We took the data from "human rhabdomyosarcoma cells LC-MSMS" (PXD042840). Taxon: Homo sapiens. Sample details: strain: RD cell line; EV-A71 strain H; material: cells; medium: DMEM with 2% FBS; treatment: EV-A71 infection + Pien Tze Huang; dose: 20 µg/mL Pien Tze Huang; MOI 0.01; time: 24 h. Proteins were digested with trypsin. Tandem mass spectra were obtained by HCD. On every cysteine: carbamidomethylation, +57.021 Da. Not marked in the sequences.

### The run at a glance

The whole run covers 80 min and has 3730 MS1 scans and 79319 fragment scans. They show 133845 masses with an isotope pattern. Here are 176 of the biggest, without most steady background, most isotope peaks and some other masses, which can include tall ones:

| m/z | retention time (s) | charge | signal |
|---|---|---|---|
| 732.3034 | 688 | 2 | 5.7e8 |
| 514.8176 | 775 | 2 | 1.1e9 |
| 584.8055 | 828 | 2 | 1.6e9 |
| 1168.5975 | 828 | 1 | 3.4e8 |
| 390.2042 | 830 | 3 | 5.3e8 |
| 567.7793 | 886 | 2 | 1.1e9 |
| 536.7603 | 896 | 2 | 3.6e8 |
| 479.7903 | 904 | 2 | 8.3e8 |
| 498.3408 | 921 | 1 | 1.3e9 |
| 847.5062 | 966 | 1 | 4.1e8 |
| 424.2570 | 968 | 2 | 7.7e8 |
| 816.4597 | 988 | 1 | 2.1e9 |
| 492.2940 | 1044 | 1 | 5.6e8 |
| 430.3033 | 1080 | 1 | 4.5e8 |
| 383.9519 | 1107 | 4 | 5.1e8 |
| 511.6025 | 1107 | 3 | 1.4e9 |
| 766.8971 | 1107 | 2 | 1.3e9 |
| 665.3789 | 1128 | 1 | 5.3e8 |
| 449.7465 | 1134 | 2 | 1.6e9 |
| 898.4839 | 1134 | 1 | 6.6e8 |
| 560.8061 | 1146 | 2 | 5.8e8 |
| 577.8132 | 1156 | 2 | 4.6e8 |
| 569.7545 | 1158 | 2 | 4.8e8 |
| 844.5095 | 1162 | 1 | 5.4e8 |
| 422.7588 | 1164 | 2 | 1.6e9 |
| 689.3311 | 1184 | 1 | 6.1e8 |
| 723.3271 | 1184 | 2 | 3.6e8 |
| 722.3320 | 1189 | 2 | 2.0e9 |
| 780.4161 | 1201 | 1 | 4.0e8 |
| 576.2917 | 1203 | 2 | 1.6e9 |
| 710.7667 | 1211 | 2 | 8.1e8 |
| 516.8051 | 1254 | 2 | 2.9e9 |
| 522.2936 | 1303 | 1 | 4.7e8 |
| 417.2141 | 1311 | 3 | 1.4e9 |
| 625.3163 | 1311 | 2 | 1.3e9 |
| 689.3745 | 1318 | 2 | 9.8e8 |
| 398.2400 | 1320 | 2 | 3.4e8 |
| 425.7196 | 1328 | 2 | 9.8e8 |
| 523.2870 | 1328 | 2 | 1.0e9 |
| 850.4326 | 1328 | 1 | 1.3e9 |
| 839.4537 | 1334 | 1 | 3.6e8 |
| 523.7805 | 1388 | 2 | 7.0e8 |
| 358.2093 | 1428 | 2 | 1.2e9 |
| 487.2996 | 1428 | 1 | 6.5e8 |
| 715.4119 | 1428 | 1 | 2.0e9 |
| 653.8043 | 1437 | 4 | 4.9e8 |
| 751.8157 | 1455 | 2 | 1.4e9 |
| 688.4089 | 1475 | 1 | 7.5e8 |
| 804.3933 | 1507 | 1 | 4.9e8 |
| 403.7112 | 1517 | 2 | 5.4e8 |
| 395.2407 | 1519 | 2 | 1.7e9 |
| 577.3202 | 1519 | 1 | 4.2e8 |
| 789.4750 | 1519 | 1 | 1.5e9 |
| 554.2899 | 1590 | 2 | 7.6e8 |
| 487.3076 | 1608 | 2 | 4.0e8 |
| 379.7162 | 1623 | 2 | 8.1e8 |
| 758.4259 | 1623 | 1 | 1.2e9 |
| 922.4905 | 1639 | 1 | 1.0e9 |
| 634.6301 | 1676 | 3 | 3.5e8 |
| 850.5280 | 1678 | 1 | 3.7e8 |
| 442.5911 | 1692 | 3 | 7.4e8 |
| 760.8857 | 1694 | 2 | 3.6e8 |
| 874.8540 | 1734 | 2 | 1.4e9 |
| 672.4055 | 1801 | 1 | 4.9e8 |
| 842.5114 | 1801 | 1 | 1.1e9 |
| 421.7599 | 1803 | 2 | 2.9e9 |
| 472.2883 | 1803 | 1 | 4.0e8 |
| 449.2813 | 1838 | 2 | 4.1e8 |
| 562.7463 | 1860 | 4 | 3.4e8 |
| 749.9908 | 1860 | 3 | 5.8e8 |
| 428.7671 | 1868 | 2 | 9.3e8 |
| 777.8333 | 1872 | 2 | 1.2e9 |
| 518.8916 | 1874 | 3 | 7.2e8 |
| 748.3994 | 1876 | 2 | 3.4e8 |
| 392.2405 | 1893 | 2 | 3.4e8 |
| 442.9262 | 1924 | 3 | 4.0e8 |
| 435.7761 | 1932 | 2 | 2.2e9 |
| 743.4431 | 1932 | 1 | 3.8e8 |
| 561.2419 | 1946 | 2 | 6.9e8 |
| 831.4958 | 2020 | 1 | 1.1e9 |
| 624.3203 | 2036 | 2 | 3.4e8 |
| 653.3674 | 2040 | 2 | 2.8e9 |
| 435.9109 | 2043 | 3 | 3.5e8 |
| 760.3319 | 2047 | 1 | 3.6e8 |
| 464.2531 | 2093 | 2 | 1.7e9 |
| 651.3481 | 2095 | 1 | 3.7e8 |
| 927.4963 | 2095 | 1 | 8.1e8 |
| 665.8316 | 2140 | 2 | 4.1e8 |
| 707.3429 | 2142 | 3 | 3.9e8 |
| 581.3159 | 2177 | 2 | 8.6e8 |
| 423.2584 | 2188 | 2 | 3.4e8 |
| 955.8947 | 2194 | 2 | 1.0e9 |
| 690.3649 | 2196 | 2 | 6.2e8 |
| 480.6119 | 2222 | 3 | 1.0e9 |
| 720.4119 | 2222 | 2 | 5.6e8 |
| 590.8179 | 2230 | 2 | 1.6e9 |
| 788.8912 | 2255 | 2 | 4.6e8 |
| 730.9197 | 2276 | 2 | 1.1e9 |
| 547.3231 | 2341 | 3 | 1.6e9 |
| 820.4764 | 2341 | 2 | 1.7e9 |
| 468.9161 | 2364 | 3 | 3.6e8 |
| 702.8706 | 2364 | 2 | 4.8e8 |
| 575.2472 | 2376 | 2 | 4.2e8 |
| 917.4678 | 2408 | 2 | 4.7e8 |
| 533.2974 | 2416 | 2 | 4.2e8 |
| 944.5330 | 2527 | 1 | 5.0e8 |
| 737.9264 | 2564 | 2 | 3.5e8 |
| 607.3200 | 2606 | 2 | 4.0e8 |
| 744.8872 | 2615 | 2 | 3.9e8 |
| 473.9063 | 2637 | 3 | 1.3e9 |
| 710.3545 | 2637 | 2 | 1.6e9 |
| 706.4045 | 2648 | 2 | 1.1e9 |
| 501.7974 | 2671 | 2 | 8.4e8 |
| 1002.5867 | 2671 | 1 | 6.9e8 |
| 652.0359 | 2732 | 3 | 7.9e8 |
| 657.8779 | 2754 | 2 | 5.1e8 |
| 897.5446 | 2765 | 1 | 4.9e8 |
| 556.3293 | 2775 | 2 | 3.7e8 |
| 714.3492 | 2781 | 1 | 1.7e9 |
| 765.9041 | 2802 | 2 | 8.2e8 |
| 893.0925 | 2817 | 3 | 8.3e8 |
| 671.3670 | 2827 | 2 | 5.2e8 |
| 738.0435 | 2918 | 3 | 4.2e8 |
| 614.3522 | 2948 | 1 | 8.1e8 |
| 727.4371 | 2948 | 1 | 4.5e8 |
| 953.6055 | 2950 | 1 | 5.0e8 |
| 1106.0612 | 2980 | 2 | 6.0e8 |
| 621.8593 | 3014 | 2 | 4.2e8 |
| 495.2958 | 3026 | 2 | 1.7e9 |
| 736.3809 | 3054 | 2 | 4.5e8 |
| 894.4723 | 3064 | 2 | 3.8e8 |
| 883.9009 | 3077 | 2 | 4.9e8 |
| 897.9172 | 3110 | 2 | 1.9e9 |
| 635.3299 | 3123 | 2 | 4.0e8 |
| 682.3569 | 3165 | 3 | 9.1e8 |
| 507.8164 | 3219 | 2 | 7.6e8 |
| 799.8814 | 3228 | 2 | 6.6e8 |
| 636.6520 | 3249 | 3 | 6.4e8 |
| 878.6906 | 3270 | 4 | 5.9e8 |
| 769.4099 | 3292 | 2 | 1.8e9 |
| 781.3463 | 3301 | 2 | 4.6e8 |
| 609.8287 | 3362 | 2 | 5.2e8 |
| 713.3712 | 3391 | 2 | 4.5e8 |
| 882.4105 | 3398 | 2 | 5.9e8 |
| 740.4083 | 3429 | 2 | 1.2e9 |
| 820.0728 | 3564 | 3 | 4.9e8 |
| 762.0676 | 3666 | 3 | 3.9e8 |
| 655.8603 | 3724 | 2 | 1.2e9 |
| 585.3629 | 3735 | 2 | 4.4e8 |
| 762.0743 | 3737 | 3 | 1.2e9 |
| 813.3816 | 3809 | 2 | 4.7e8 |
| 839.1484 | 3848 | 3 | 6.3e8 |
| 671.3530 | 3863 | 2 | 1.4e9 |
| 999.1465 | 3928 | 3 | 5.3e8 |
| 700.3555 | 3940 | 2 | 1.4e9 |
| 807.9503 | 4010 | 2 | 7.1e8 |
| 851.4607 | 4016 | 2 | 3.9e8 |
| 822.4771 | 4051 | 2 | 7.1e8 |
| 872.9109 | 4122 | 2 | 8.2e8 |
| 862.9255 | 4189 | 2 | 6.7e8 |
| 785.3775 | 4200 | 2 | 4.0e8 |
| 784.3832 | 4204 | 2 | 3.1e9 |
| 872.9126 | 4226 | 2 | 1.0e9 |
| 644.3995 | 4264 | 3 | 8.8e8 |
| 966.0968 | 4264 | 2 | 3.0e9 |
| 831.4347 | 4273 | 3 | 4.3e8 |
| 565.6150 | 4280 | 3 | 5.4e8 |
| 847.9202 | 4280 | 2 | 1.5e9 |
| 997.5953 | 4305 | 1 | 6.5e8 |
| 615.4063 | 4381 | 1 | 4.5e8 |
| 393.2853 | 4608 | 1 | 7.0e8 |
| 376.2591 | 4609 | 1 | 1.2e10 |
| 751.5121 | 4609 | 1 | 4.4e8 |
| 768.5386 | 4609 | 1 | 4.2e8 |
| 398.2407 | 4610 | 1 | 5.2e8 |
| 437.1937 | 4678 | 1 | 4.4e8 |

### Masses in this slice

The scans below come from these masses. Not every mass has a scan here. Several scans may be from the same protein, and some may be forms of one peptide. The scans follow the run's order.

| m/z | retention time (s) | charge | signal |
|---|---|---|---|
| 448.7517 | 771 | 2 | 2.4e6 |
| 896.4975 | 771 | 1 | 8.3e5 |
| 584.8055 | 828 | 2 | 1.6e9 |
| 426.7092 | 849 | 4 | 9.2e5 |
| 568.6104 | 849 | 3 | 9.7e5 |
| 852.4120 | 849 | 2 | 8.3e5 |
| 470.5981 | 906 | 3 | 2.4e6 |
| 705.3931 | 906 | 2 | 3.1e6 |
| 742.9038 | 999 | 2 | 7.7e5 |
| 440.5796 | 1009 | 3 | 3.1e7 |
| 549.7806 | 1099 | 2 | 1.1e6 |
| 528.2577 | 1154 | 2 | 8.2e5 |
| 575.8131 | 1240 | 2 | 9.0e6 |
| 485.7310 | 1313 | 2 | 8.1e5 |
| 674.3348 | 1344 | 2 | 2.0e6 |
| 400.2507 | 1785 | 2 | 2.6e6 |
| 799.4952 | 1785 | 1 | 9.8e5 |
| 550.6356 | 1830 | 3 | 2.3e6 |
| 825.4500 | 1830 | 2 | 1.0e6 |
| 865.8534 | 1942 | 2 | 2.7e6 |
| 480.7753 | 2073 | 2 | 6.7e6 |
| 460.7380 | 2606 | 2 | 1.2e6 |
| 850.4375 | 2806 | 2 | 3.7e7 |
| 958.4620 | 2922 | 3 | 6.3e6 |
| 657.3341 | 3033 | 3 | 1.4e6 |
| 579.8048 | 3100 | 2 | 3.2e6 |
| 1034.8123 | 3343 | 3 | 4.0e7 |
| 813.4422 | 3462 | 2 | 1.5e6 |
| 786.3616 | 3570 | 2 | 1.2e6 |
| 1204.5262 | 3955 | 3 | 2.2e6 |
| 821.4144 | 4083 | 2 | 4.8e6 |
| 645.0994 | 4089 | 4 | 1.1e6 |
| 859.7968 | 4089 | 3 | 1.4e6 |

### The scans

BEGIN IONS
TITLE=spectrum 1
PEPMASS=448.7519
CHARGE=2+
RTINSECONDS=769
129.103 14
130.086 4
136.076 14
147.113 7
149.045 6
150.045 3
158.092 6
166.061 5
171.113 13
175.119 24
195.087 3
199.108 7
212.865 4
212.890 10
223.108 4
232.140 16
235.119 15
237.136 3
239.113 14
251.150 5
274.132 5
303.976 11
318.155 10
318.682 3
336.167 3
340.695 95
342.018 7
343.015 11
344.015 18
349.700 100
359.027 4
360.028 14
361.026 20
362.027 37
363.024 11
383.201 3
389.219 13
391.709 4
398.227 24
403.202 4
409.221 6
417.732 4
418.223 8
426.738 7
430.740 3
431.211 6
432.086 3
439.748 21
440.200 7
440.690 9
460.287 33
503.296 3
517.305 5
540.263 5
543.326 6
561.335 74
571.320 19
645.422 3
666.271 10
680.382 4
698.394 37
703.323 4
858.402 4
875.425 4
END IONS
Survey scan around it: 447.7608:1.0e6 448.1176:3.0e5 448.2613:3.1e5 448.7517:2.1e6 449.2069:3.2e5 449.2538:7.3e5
Candidates:
1. TPHTATLR, almost certain
Peak assignments: {"y1": 175.119, "y4": 460.287, "y5": 561.335, "y6": 698.394, "y6^2+": 349.700, "y7^2+": 398.227, "b2": 199.108, "b3": 336.167, "y1-NH3": 158.092, "y5-H2O": 543.326, "y6-H2O": 680.382, "y6-H2O^2+": 340.695, "y7-H2O^2+": 389.219, "b3-H2O": 318.155, "a2": 171.113, "parent-H2O^2+": 439.748, "internal PH": 235.119, "internal HT": 239.113}

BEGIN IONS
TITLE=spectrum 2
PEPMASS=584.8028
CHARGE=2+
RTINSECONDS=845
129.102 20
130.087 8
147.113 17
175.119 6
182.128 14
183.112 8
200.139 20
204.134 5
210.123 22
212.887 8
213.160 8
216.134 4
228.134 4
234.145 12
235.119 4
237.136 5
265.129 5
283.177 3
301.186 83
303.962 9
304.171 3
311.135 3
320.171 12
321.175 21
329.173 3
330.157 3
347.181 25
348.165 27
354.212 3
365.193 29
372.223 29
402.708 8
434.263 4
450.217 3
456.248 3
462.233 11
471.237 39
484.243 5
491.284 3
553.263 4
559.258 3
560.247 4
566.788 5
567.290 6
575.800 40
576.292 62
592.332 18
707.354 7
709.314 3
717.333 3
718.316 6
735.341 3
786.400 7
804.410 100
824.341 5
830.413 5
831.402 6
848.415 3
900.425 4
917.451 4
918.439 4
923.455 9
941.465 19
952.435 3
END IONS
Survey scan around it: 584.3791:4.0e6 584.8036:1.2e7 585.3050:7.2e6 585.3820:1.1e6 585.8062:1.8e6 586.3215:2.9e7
Candidates:
1. QVHPDTGISSK, almost certain
Peak assignments: {"y1": 147.113, "y2": 234.145, "y3": 321.175, "y4": 434.263, "y5": 491.284, "y6": 592.332, "y7": 707.354, "y8": 804.410, "y8^2+": 402.708, "y9": 941.465, "y9^2+": 471.237, "b2": 228.134, "b3": 365.193, "b7": 735.341, "b8": 848.415, "y1-H2O": 129.102, "y1-NH3": 130.087, "y2-H2O": 216.134, "y5-H2O^2+": 237.136, "y8-H2O": 786.400, "y9-H2O": 923.455, "y9-H2O^2+": 462.233, "b2-H2O": 210.123, "b3-H2O": 347.181, "b3-NH3": 348.165, "b5-H2O": 559.258, "b5-NH3": 560.247, "b7-H2O": 717.333, "b7-NH3": 718.316, "b8-H2O": 830.413, "b8-NH3": 831.402, "b9-H2O": 917.451, "b9-NH3": 918.439, "a2": 200.139, "parent-H2O^2+": 575.800, "parent-NH3^2+": 576.292, "internal HP": 235.119, "internal PDTGI": 484.243}

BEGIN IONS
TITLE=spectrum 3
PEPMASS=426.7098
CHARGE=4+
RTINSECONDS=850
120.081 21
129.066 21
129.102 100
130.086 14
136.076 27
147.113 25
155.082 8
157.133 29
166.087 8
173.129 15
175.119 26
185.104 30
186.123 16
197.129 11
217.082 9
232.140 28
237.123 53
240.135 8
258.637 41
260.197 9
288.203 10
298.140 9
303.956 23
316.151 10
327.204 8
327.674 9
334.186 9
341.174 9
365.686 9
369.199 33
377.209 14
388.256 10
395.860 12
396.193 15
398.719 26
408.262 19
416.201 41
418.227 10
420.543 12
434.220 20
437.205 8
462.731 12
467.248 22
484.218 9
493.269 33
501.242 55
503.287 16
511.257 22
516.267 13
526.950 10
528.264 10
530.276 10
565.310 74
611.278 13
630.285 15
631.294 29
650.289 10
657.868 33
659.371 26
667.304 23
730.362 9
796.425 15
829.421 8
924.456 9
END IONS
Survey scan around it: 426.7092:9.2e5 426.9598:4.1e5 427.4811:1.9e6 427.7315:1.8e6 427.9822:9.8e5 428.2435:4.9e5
Candidates:
1. RQTDEKDTVDFHGR, almost certain
Peak assignments: {"y1": 175.119, "y2": 232.140, "y3": 369.199, "y3^2+": 185.104, "y4": 516.267, "y4^2+": 258.637, "y5": 631.294, "y5^2+": 316.151, "y6": 730.362, "y6^2+": 365.686, "b4": 501.242, "b5": 630.285, "b7^2+": 437.205, "b4-NH3": 484.218, "b9-H2O^2+": 528.264, "immonium F": 120.081}

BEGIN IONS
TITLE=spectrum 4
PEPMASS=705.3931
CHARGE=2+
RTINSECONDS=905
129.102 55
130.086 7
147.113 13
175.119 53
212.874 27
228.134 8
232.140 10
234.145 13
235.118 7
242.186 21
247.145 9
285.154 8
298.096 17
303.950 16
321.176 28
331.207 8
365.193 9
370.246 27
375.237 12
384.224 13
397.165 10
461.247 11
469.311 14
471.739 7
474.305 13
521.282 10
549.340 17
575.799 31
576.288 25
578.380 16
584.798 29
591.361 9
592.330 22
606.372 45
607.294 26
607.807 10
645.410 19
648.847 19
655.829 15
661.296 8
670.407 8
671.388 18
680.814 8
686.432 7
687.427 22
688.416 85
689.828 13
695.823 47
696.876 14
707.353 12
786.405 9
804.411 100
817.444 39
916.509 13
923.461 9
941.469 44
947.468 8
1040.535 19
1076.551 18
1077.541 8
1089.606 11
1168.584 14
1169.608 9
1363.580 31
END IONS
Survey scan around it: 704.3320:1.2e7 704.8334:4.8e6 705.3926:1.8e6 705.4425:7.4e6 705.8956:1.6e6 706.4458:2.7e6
Against scan 2, this peptide measures about 241.18 Da heavier. Shared peaks include that scan's y1, y2, y3, y6, y7, y8 and y9. Shifted by that mass: that scan's b2 to 469.311 (b4 here), b3 to 606.372 (b5 here), b8 to 1089.606 (b10 here).
Candidates:
1. LKQVHPDTGISSK, almost certain
Peak assignments: {"y1": 147.113, "y2": 234.145, "y3": 321.176, "y6": 592.330, "y7": 707.353, "y8": 804.411, "y9": 941.469, "y10": 1040.535, "y11": 1168.584, "y11^2+": 584.798, "y12^2+": 648.847, "b2": 242.186, "b3": 370.246, "b4": 469.311, "b5": 606.372, "b10": 1089.606, "y1-H2O": 129.102, "y1-NH3": 130.086, "y8-H2O": 786.405, "y9-H2O": 923.461, "y11-H2O^2+": 575.799, "y11-NH3^2+": 576.288, "a5": 578.380, "parent-NH3^2+": 696.876, "internal QV": 228.134, "internal HP": 235.118, "internal QVH": 365.193}

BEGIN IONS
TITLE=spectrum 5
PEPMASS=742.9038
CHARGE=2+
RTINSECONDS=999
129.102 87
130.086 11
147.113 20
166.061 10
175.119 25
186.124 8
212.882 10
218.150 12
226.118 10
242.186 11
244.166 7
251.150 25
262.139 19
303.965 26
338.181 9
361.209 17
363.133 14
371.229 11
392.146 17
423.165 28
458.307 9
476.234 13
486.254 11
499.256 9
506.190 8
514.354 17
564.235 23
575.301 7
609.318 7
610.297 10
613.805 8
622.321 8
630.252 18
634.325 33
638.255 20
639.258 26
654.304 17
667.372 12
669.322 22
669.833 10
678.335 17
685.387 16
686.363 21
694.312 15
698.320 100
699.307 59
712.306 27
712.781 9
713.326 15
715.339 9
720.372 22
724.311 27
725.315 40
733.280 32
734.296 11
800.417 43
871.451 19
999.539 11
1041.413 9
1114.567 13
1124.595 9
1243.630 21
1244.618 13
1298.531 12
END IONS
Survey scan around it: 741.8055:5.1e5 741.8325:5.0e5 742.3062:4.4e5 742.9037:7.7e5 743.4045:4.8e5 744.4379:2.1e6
Candidates:
1. LKEDKAPQVDVDK, almost certain
Peak assignments: {"y1": 147.113, "y2": 262.139, "y3": 361.209, "y4": 476.234, "y5": 575.301, "y7": 800.417, "y8": 871.451, "y9": 999.539, "y10": 1114.567, "y11": 1243.630, "y12^2+": 686.363, "b2": 242.186, "b3": 371.229, "b4": 486.254, "b6": 685.387, "b10": 1124.595, "y1-H2O": 129.102, "y1-NH3": 130.086, "y11-NH3^2+": 613.805, "b6-H2O": 667.372, "internal PQVDVD": 654.304}

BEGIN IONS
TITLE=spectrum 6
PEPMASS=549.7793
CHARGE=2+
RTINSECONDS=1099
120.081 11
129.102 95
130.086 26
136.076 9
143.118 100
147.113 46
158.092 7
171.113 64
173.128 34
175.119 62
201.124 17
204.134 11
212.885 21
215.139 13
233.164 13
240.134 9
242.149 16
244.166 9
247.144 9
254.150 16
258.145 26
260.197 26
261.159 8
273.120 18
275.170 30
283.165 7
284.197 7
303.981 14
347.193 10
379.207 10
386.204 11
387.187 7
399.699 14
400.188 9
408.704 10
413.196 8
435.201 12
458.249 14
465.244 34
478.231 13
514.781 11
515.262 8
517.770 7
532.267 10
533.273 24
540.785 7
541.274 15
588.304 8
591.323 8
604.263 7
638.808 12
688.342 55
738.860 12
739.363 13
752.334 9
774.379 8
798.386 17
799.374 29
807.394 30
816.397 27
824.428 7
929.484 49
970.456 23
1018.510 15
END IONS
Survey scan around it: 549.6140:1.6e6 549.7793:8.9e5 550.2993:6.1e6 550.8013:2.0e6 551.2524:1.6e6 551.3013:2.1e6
Candidates:
1. KYSEIMAEK, almost certain
Peak assignments: {"y1": 147.113, "y3": 347.193, "y4": 478.231, "y5": 591.323, "y7": 807.394, "y8": 970.456, "y1-H2O": 129.102, "y1-NH3": 130.086, "y2-H2O": 258.145, "immonium Y": 136.076}

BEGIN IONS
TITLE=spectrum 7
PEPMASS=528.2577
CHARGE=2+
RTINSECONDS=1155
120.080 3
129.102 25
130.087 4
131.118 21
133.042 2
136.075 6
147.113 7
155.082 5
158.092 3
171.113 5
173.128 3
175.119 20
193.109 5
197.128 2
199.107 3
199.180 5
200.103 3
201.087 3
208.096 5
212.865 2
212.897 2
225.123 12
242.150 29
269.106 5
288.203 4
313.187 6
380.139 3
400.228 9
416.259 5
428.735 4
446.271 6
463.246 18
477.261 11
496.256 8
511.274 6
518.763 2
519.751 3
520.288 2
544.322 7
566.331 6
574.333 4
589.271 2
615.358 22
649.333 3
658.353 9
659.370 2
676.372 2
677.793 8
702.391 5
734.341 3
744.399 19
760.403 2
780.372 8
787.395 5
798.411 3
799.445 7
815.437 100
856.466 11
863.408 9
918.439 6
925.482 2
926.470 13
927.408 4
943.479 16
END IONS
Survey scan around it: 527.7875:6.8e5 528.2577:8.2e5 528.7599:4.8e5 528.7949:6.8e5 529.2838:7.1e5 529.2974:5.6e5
Candidates:
1. KM[+15.9949]MEIMTR, highly likely
Peak assignments: {"y1": 175.119, "y4": 520.288, "y5": 649.333, "y6": 780.372, "y7": 927.408, "y1-NH3": 158.092, "y7-CH4SO": 863.408, "parent-CH4SO^2+": 496.256}
Likely interfering peptide: LQAEAQQLR, charge 2, m/z 528.79; its peaks: b2 242.150, y2 288.203, b3 313.187, y3 416.259, y4 544.322, y5 615.358, y6 744.399, y7 815.437

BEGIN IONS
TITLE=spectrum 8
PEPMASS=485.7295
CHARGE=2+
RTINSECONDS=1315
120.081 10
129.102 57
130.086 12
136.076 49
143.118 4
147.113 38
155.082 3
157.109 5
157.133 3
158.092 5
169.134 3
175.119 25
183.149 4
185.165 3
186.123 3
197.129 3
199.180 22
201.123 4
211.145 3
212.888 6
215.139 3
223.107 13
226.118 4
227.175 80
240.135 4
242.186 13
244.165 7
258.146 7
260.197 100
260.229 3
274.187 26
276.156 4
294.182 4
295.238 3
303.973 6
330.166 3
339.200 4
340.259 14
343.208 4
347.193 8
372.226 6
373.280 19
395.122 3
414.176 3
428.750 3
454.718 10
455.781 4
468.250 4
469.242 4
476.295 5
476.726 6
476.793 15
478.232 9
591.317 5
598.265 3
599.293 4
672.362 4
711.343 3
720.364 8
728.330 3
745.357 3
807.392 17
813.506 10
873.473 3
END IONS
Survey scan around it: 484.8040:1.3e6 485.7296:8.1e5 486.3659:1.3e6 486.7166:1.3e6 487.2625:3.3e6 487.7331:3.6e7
Relative to scan 6, this peptide measures about 128.10 Da lighter. The peaks in common include scan 6's y1, y3, y4, y5 and y7.
Candidates:
1. YSEIMAEK, highly likely
Peak assignments: {"y1": 147.113, "y2": 276.156, "y3": 347.193, "y4": 478.232, "y5": 591.317, "y6": 720.364, "y7": 807.392, "y1-H2O": 129.102, "y1-NH3": 130.086, "y2-H2O": 258.146, "y3-NH3": 330.166, "a2": 223.107, "parent-H2O^2+": 476.726, "immonium Y": 136.076}

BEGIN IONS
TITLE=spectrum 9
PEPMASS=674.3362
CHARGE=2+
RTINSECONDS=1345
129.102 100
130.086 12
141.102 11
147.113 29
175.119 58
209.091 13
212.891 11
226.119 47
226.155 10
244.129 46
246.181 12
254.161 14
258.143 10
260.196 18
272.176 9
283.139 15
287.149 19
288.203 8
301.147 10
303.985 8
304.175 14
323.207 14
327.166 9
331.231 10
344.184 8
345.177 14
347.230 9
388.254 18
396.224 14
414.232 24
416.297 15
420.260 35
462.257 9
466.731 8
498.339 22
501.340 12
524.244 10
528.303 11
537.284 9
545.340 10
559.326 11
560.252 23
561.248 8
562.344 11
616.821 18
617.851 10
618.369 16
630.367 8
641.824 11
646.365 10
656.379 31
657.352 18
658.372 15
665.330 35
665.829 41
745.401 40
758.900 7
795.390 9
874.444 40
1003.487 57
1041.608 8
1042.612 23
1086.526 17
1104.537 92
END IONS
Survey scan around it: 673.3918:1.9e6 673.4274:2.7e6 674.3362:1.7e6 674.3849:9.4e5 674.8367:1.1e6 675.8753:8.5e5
Candidates:
1. DKTEESCPILR, almost certain
Peak assignments: {"y1": 175.119, "y2": 288.203, "y4": 498.339, "y5": 658.372, "y6": 745.401, "y7": 874.444, "y8": 1003.487, "y9": 1104.537, "y10^2+": 616.821, "b2": 244.129, "b3": 345.177, "y9-H2O": 1086.526, "b2-H2O": 226.119, "b3-H2O": 327.166, "parent-H2O^2+": 665.330, "parent-H2O^2+ isotope": 665.829}

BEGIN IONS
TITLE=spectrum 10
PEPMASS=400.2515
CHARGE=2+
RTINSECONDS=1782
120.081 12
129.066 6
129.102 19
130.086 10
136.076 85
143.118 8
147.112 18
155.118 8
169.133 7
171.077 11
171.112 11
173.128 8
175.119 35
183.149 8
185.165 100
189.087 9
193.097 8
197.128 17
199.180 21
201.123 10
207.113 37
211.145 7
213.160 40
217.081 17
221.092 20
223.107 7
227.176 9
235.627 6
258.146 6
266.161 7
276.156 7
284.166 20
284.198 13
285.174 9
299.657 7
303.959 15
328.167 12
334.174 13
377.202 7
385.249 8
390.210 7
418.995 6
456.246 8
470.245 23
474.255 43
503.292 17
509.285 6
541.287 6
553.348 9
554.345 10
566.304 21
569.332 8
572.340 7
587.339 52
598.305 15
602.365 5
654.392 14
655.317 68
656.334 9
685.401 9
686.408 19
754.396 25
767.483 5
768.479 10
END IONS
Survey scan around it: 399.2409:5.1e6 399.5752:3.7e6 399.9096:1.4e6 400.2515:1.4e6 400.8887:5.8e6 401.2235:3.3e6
Candidates:
1. IVLPTEK, almost certain
Peak assignments: {"y1": 147.112, "y2": 276.156, "y3": 377.202, "y4": 474.255, "y5": 587.339, "y6": 686.408, "b2": 213.160, "y1-H2O": 129.102, "y1-NH3": 130.086, "y2-H2O": 258.146, "y4-H2O": 456.246, "y5-H2O": 569.332, "a2": 185.165}

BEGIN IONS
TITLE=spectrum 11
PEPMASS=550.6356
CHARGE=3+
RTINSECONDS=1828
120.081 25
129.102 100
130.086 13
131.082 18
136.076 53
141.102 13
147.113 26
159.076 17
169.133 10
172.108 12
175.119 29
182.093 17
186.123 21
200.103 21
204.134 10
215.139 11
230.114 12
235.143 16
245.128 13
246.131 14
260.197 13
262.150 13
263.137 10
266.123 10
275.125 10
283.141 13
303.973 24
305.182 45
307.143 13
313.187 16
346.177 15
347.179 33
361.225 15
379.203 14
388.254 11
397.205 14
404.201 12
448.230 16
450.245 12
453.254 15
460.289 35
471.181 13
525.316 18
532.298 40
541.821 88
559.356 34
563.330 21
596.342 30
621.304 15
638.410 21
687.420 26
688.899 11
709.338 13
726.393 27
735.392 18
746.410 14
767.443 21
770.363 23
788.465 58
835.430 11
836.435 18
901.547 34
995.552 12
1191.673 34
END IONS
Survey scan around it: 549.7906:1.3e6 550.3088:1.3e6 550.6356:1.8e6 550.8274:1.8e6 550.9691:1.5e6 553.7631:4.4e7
Candidates:
1. ASDGKPVDIELHQLK, almost certain
Peak assignments: {"y1": 147.113, "y2": 260.197, "y3": 388.254, "y4": 525.316, "y6": 767.443, "y8": 995.552, "y10": 1191.673, "y10^2+": 596.342, "y12^2+": 688.899, "y13^2+": 746.410, "b2": 159.076, "b5^2+": 230.114, "b8": 770.363, "y1-H2O": 129.102, "y1-NH3": 130.086, "a2": 131.082}

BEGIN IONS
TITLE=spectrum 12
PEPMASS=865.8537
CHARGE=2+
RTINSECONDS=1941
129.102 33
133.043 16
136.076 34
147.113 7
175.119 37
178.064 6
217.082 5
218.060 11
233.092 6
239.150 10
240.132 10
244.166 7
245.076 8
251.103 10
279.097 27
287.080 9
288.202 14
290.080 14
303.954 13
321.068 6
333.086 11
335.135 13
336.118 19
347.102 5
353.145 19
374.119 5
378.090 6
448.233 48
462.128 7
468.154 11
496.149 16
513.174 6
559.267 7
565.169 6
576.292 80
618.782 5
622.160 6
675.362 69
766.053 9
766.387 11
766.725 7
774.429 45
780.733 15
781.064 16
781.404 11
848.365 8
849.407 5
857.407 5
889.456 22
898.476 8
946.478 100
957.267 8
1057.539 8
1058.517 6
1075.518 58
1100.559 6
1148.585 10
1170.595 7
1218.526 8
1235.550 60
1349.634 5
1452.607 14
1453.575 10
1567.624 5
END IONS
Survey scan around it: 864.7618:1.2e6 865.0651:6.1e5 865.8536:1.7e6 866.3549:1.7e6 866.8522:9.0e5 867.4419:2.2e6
Candidates:
1. YDGCCEGDVVQCIR, almost certain
Peak assignments: {"y1": 175.119, "y2": 288.202, "y3": 448.233, "y4": 576.292, "y5": 675.362, "y6": 774.429, "y7": 889.456, "y8": 946.478, "y9": 1075.518, "y10": 1235.550, "y12": 1452.607, "y13": 1567.624, "b2": 279.097, "b3": 336.118, "b4": 496.149, "b8": 957.267, "y4-NH3": 559.267, "y10-NH3": 1218.526, "a2": 251.103, "a4": 468.154, "internal GC": 218.060, "internal CE": 290.080, "internal CC": 321.068, "internal DGC": 333.086, "internal CEG": 347.102, "internal GCC": 378.090, "internal CEGD": 462.128, "immonium C(cam)": 133.043, "immonium Y": 136.076}

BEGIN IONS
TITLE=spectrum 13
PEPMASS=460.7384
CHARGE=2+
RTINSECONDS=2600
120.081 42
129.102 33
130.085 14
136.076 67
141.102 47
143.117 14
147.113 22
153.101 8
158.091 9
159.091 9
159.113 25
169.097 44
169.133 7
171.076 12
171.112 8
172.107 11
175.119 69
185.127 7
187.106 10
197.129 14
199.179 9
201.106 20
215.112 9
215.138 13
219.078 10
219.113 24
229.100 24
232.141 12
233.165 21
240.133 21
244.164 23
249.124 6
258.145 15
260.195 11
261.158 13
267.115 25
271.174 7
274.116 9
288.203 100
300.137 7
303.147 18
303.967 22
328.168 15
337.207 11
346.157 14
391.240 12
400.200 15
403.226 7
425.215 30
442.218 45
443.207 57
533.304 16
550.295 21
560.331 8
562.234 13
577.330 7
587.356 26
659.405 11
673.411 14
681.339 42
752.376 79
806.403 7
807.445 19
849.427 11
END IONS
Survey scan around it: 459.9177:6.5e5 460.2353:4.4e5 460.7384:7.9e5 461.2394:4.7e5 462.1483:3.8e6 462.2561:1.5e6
Candidates:
1. APAMFN[+0.9840]IR, almost certain
Peak assignments: {"y1": 175.119, "y2": 288.203, "y3": 403.226, "y4": 550.295, "y5": 681.339, "y6": 752.376, "y7": 849.427, "y7^2+": 425.215, "b2": 169.097, "b3": 240.133, "y1-NH3": 158.091, "y2-NH3": 271.174, "a2": 141.102, "internal PAM": 300.137, "internal PAMFN[+0.9840]": 562.234, "immonium F": 120.081}

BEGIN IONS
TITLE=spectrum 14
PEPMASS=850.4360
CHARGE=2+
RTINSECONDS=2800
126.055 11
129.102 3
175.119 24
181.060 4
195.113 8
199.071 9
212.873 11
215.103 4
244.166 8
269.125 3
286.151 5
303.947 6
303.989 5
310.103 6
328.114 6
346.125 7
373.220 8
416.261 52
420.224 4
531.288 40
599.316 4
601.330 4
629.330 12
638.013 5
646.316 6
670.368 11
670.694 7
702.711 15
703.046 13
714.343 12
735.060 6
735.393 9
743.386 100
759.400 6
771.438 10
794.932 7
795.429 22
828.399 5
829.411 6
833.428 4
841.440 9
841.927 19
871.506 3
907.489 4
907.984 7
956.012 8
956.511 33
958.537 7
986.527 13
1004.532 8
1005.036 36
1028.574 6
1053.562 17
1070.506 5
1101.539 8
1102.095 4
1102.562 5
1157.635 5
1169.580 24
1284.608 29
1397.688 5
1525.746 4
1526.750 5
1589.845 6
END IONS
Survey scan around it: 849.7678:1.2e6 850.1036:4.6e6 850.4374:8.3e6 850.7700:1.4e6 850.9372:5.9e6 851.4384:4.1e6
Candidates:
1. VDVERDNLLDDLQR, almost certain
Peak assignments: {"y1": 175.119, "y3": 416.261, "y4": 531.288, "y5": 646.316, "y6": 759.400, "y8": 986.527, "y10^2+": 629.330, "y12^2+": 743.386, "b2": 215.103, "b5": 599.316, "b6": 714.343, "b10": 1169.580, "b11": 1284.608, "b12": 1397.688, "b13": 1525.746, "y2-NH3": 286.151, "parent-NH3^2+": 841.927, "b13 isotope": 1526.750}

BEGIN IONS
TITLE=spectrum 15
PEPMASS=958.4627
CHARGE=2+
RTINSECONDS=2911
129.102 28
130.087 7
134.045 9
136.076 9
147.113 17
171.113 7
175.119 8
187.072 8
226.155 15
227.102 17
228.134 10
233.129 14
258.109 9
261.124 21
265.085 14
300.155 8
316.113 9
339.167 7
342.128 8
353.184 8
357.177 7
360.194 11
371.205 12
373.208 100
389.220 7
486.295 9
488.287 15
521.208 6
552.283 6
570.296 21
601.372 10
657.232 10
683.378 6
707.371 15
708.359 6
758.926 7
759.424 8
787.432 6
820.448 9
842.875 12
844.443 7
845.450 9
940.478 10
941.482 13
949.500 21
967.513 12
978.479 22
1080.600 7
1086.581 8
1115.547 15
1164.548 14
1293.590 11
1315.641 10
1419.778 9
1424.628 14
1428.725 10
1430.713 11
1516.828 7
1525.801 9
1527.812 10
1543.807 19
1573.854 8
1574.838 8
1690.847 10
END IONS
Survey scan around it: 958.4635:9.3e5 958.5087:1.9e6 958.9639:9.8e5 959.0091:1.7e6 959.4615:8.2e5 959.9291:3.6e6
Candidates:
1. ELQAQLQEQQVQVEMD, more likely than not
Peak assignments: {"y1": 134.045, "y2": 265.085, "b5": 570.296, "b6": 683.378, "b8": 940.478, "b3-H2O": 353.184, "b5-H2O": 552.283}

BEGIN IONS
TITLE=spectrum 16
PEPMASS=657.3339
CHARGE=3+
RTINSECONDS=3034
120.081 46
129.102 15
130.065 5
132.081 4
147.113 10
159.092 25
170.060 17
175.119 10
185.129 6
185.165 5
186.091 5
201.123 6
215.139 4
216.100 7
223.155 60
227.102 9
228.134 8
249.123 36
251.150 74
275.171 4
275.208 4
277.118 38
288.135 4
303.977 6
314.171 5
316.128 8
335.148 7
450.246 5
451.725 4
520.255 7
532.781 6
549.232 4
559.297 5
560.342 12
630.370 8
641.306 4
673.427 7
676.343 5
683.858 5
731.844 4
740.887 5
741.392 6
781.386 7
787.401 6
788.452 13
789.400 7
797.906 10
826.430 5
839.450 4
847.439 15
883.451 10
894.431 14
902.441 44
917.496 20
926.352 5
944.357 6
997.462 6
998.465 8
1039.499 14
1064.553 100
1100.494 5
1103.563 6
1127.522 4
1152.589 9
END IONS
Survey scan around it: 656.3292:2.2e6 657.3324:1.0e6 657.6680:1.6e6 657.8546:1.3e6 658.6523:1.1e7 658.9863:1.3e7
Candidates:
1. FEVNNTILHPEIVECR, almost certain
Peak assignments: {"y1": 175.119, "y2": 335.148, "y5": 676.343, "y7": 902.441, "y7^2+": 451.725, "y8": 1039.499, "y8^2+": 520.255, "y9": 1152.589, "y11^2+": 683.858, "y12^2+": 740.887, "y13^2+": 797.906, "y14^2+": 847.439, "b2": 277.118, "y13-NH3^2+": 789.400, "a2": 249.123, "immonium F": 120.081, "y12^2+ isotope": 741.392}

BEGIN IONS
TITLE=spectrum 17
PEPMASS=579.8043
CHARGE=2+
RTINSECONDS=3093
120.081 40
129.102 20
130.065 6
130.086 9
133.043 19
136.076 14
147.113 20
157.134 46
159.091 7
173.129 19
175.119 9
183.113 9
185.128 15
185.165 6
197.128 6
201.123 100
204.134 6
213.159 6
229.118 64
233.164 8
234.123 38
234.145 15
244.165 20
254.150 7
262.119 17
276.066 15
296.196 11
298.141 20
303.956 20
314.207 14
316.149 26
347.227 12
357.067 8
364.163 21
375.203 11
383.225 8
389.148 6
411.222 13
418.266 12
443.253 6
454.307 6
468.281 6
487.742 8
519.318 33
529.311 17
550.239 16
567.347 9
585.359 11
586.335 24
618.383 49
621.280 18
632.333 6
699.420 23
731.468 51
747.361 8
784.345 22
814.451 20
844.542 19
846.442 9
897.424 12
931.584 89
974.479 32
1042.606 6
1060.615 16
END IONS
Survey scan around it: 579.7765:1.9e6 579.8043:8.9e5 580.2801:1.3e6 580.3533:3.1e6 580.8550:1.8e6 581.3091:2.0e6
Candidates:
1. ALCDLGPWVK, almost certain
Peak assignments: {"y1": 147.113, "y4": 529.311, "y5": 586.335, "y6": 699.420, "y7": 814.451, "y8": 974.479, "y8^2+": 487.742, "b2": 185.128, "y1-H2O": 129.102, "y1-NH3": 130.086, "a2": 157.134, "immonium C(cam)": 133.043, "immonium W": 159.091}
Likely interfering peptide: NFLYAWCGK, charge 2, m/z 579.78; its peaks: y2 204.134, b2 262.119, y3 364.163, b3 375.203, y5 621.280, y6 784.345, y7 897.424

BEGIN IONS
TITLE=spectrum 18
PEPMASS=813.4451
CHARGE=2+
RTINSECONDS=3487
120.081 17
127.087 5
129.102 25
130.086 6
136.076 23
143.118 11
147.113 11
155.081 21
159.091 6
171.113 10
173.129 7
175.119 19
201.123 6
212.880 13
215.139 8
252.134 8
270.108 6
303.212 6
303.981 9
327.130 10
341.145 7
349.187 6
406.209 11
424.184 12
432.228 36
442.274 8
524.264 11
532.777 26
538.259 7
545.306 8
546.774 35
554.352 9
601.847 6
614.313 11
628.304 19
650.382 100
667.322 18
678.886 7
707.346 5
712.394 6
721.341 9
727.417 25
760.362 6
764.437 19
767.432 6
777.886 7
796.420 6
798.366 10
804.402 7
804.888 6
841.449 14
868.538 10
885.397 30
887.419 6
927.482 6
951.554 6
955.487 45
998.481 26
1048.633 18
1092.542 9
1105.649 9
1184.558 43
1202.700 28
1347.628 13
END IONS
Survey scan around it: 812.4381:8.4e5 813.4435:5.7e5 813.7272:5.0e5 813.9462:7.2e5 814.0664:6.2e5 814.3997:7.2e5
Candidates:
1. GDPGPPGPPPVILPGMK, almost certain
Peak assignments: {"y1": 147.113, "y4": 432.228, "y5": 545.306, "y9": 951.554, "y10": 1048.633, "y11": 1105.649, "y12": 1202.700, "y12^2+": 601.847, "y13^2+": 650.382, "y14^2+": 678.886, "y15^2+": 727.417, "b3": 270.108, "b4": 327.130, "b5": 424.184, "y1-H2O": 129.102, "y1-NH3": 130.086, "internal PGP": 252.134, "internal PGPP": 349.187, "internal PGPPG": 406.209}

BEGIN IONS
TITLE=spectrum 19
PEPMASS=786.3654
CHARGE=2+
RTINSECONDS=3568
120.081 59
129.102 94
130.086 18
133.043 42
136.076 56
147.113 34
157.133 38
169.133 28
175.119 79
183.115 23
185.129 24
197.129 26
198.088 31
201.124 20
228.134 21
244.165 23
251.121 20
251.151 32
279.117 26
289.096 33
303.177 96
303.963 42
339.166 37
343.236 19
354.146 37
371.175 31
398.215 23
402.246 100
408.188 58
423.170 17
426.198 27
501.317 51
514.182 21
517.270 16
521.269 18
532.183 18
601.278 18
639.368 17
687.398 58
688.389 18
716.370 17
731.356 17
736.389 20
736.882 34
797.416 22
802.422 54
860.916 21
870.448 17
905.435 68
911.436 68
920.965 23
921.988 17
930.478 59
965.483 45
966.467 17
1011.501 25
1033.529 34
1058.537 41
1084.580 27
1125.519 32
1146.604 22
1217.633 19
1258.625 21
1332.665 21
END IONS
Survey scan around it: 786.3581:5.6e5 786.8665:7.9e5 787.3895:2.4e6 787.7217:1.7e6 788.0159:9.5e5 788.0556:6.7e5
Candidates: no confident match

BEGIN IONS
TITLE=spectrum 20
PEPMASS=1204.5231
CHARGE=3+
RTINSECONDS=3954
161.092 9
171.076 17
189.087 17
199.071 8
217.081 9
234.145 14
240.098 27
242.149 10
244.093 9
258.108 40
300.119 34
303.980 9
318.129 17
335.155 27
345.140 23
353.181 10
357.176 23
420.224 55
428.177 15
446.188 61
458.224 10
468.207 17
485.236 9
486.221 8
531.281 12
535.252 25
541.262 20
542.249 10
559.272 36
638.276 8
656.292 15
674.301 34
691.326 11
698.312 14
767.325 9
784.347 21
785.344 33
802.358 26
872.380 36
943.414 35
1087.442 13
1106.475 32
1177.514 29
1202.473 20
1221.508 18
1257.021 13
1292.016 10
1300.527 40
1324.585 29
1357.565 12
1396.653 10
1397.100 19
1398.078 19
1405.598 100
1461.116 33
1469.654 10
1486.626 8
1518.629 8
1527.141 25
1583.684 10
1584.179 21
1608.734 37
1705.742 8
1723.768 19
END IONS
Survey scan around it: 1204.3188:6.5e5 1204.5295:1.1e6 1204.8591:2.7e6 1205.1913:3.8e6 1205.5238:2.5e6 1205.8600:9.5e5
Candidates:
1. TSEQLDQPISACCFNHN[+0.9840]GNIFAYASSYDWSK, highly likely
Peak assignments: {"y2": 234.145, "y3": 420.224, "y4": 535.252, "y5": 698.312, "y6": 785.344, "y7": 872.380, "y8": 943.414, "y9": 1106.475, "y10": 1177.514, "y11": 1324.585, "y14": 1608.734, "y15": 1723.768, "y20^2+": 1221.508, "y21^2+": 1257.021, "y22^2+": 1300.527, "y24^2+": 1405.598, "y26^2+": 1527.141, "y27^2+": 1583.684, "b2": 189.087, "b3": 318.129, "b4": 446.188, "b5": 559.272, "b6": 674.301, "b7": 802.358, "y15-H2O": 1705.742, "y22-NH3^2+": 1292.016, "y24-NH3^2+": 1397.100, "y25-NH3^2+": 1461.116, "y26-NH3^2+": 1518.629, "b2-H2O": 171.076, "b3-H2O": 300.119, "b4-H2O": 428.177, "b5-H2O": 541.262, "b5-NH3": 542.249, "b6-H2O": 656.292, "b7-H2O": 784.347, "a2": 161.092, "a5": 531.281, "internal SE-H2O": 199.071, "internal SE": 217.081, "internal EQ-H2O": 240.098, "internal QL": 242.149, "internal DQ": 244.093, "internal EQ": 258.108, "internal SEQ": 345.140, "internal QLD": 357.176, "internal SEQL": 458.224, "internal QLDQ": 485.236, "internal EQLD": 486.221, "y27^2+ isotope": 1584.179}

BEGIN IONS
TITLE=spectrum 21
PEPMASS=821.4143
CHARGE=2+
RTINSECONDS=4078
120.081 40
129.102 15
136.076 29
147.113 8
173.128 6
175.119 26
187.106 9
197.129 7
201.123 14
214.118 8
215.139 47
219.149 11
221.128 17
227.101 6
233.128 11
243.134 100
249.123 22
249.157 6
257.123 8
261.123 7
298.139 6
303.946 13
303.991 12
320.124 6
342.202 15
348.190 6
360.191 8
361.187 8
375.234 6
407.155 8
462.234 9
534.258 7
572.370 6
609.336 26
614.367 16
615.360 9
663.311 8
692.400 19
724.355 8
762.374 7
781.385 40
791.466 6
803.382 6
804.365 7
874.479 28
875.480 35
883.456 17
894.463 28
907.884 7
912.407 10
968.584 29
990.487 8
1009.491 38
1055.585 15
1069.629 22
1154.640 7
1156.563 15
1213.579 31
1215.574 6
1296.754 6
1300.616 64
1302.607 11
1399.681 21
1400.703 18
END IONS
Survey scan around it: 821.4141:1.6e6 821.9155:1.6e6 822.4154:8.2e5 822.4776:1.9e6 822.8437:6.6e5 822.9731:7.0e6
Candidates:
1. LEVSGFDLGDSFSLR, almost certain
Peak assignments: {"y1": 175.119, "y3": 375.234, "y5": 609.336, "y6": 724.355, "y7": 781.385, "y8": 894.463, "y9": 1009.491, "y10": 1156.563, "y11": 1213.579, "y12": 1300.616, "y13": 1399.681, "b2": 243.134, "b3": 342.202, "a2": 215.139, "internal SL-CO": 173.128, "internal VS": 187.106, "internal SL": 201.123, "internal GFD": 320.124, "internal FSL": 348.190, "internal SGFD": 407.155, "immonium F": 120.081}

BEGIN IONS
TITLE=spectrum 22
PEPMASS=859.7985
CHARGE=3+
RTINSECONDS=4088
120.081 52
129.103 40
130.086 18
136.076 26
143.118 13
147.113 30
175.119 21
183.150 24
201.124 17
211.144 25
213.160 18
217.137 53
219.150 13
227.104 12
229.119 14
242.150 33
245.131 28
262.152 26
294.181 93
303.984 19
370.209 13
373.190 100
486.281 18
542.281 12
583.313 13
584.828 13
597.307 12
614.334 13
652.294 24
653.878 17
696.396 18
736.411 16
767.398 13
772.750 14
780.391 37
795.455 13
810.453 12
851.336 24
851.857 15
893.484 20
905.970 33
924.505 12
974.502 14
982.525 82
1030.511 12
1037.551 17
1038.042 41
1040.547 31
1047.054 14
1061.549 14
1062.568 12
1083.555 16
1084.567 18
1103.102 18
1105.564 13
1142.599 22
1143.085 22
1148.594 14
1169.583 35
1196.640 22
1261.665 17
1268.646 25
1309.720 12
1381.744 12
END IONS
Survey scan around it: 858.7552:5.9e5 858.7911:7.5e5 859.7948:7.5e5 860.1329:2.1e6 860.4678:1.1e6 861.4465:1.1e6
Candidates:
1. MLQIQPEKDIIVEFIKNEDFK, almost certain
Peak assignments: {"y1": 147.113, "y2": 294.181, "y5": 652.294, "y6": 780.391, "y7": 893.484, "y8": 1040.547, "y9": 1169.583, "y10": 1268.646, "y11": 1381.744, "y16^2+": 982.525, "y18^2+": 1103.102, "b2": 245.131, "b3": 373.190, "b4": 486.281, "b5": 614.334, "b9": 1083.555, "b9^2+": 542.281, "b10": 1196.640, "b11": 1309.720, "b19^2+": 1142.599, "y1-H2O": 129.103, "y1-NH3": 130.086, "y17-H2O^2+": 1037.551, "y17-NH3^2+": 1038.042, "b5-NH3": 597.307, "b12-NH3^2+": 696.396, "a2": 217.137, "internal DI-CO": 201.124, "internal IV": 213.160, "internal PE": 227.104, "internal DI": 229.119, "internal LQ": 242.150, "internal QIQ": 370.209, "internal PEKDI": 583.313, "immonium F": 120.081, "b9 isotope": 1084.567}

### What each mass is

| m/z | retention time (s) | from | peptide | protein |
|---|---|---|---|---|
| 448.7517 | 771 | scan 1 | TPHTATLR | GARS1 |
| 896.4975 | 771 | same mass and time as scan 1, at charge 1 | TPHTATLR | GARS1 |
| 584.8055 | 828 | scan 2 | QVHPDTGISSK | H2BC9 (or a close relative) |
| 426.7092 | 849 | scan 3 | RQTDEKDTVDFHGR | COL19A1 |
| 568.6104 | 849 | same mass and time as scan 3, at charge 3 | RQTDEKDTVDFHGR | COL19A1 |
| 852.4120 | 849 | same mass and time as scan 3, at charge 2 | RQTDEKDTVDFHGR | COL19A1 |
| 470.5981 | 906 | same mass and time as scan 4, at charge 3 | LKQVHPDTGISSK | H2BC9 (or a close relative) |
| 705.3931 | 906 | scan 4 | LKQVHPDTGISSK | H2BC9 (or a close relative) |
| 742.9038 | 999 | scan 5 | LKEDKAPQVDVDK | GARS1 |
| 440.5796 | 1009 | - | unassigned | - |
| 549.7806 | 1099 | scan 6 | KYSEIMAEK | DNTTIP2 |
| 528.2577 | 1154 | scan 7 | KM[+15.9949]MEIMTR | RPS3A |
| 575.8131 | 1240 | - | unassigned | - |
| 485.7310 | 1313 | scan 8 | YSEIMAEK | DNTTIP2 |
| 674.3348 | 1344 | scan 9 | DKTEESCPILR | COL19A1 |
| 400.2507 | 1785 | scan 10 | IVLPTEK | DNTTIP2 |
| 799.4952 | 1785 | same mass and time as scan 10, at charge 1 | IVLPTEK | DNTTIP2 |
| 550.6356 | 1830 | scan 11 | ASDGKPVDIELHQLK | COL19A1 |
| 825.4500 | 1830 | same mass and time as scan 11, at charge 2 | ASDGKPVDIELHQLK | COL19A1 |
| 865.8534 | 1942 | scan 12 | YDGCCEGDVVQCIR | AFM |
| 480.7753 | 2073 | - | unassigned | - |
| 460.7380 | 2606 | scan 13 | APAMFN[+0.9840]IR | RPS3A |
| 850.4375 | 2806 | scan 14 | VDVERDNLLDDLQR | DES |
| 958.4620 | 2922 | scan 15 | ELQAQLQEQQVQVEMD (uncertain) | DES, if the peptide is right |
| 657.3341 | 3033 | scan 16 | FEVNNTILHPEIVECR | PEPD |
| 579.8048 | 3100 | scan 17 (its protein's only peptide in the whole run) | ALCDLGPWVK | VKORC1L1 (rests on one peptide) |
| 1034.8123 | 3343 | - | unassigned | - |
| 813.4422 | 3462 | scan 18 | GDPGPPGPPPVILPGMK | COL4A2 |
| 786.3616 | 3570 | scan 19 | unassigned | - |
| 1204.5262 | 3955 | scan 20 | TSEQLDQPISACCFNHN[+0.9840]GNIFAYASSYDWSK | RAE1 |
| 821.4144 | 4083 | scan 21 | LEVSGFDLGDSFSLR | COL19A1 |
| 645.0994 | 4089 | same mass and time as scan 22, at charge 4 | MLQIQPEKDIIVEFIKNEDFK | PRPF38A |
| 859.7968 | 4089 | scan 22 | MLQIQPEKDIIVEFIKNEDFK | PRPF38A |

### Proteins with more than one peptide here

- Scans 1 and 5: 2 peptides of Glycine--tRNA ligase (GARS1, P41250). These scans cover residues 81-93 and 680-687 of its 739 residues.
- Scans 2 and 4: 2 peptides of Histone H2B type 1-H (H2BC9, Q93079). These scans cover residues 46-58 of its 126 residues. Each could also come from a close relative.
- Scans 3, 9, 11 and 21: 4 peptides of Collagen alpha-1(XIX) chain (COL19A1, Q14993). These scans cover residues 28-38, 52-66, 195-208 and 215-229 of its 1142 residues.
- Scans 6, 8 and 10: 3 peptides of Deoxynucleotidyltransferase terminal-interacting protein 2 (DNTTIP2, Q5QJE6). These scans cover residues 153-159 and 731-739 of its 756 residues.
- Scans 7 and 13: 2 peptides of Small ribosomal subunit protein eS1 (RPS3A, P61247). These scans cover residues 35-42 and 167-174 of its 264 residues.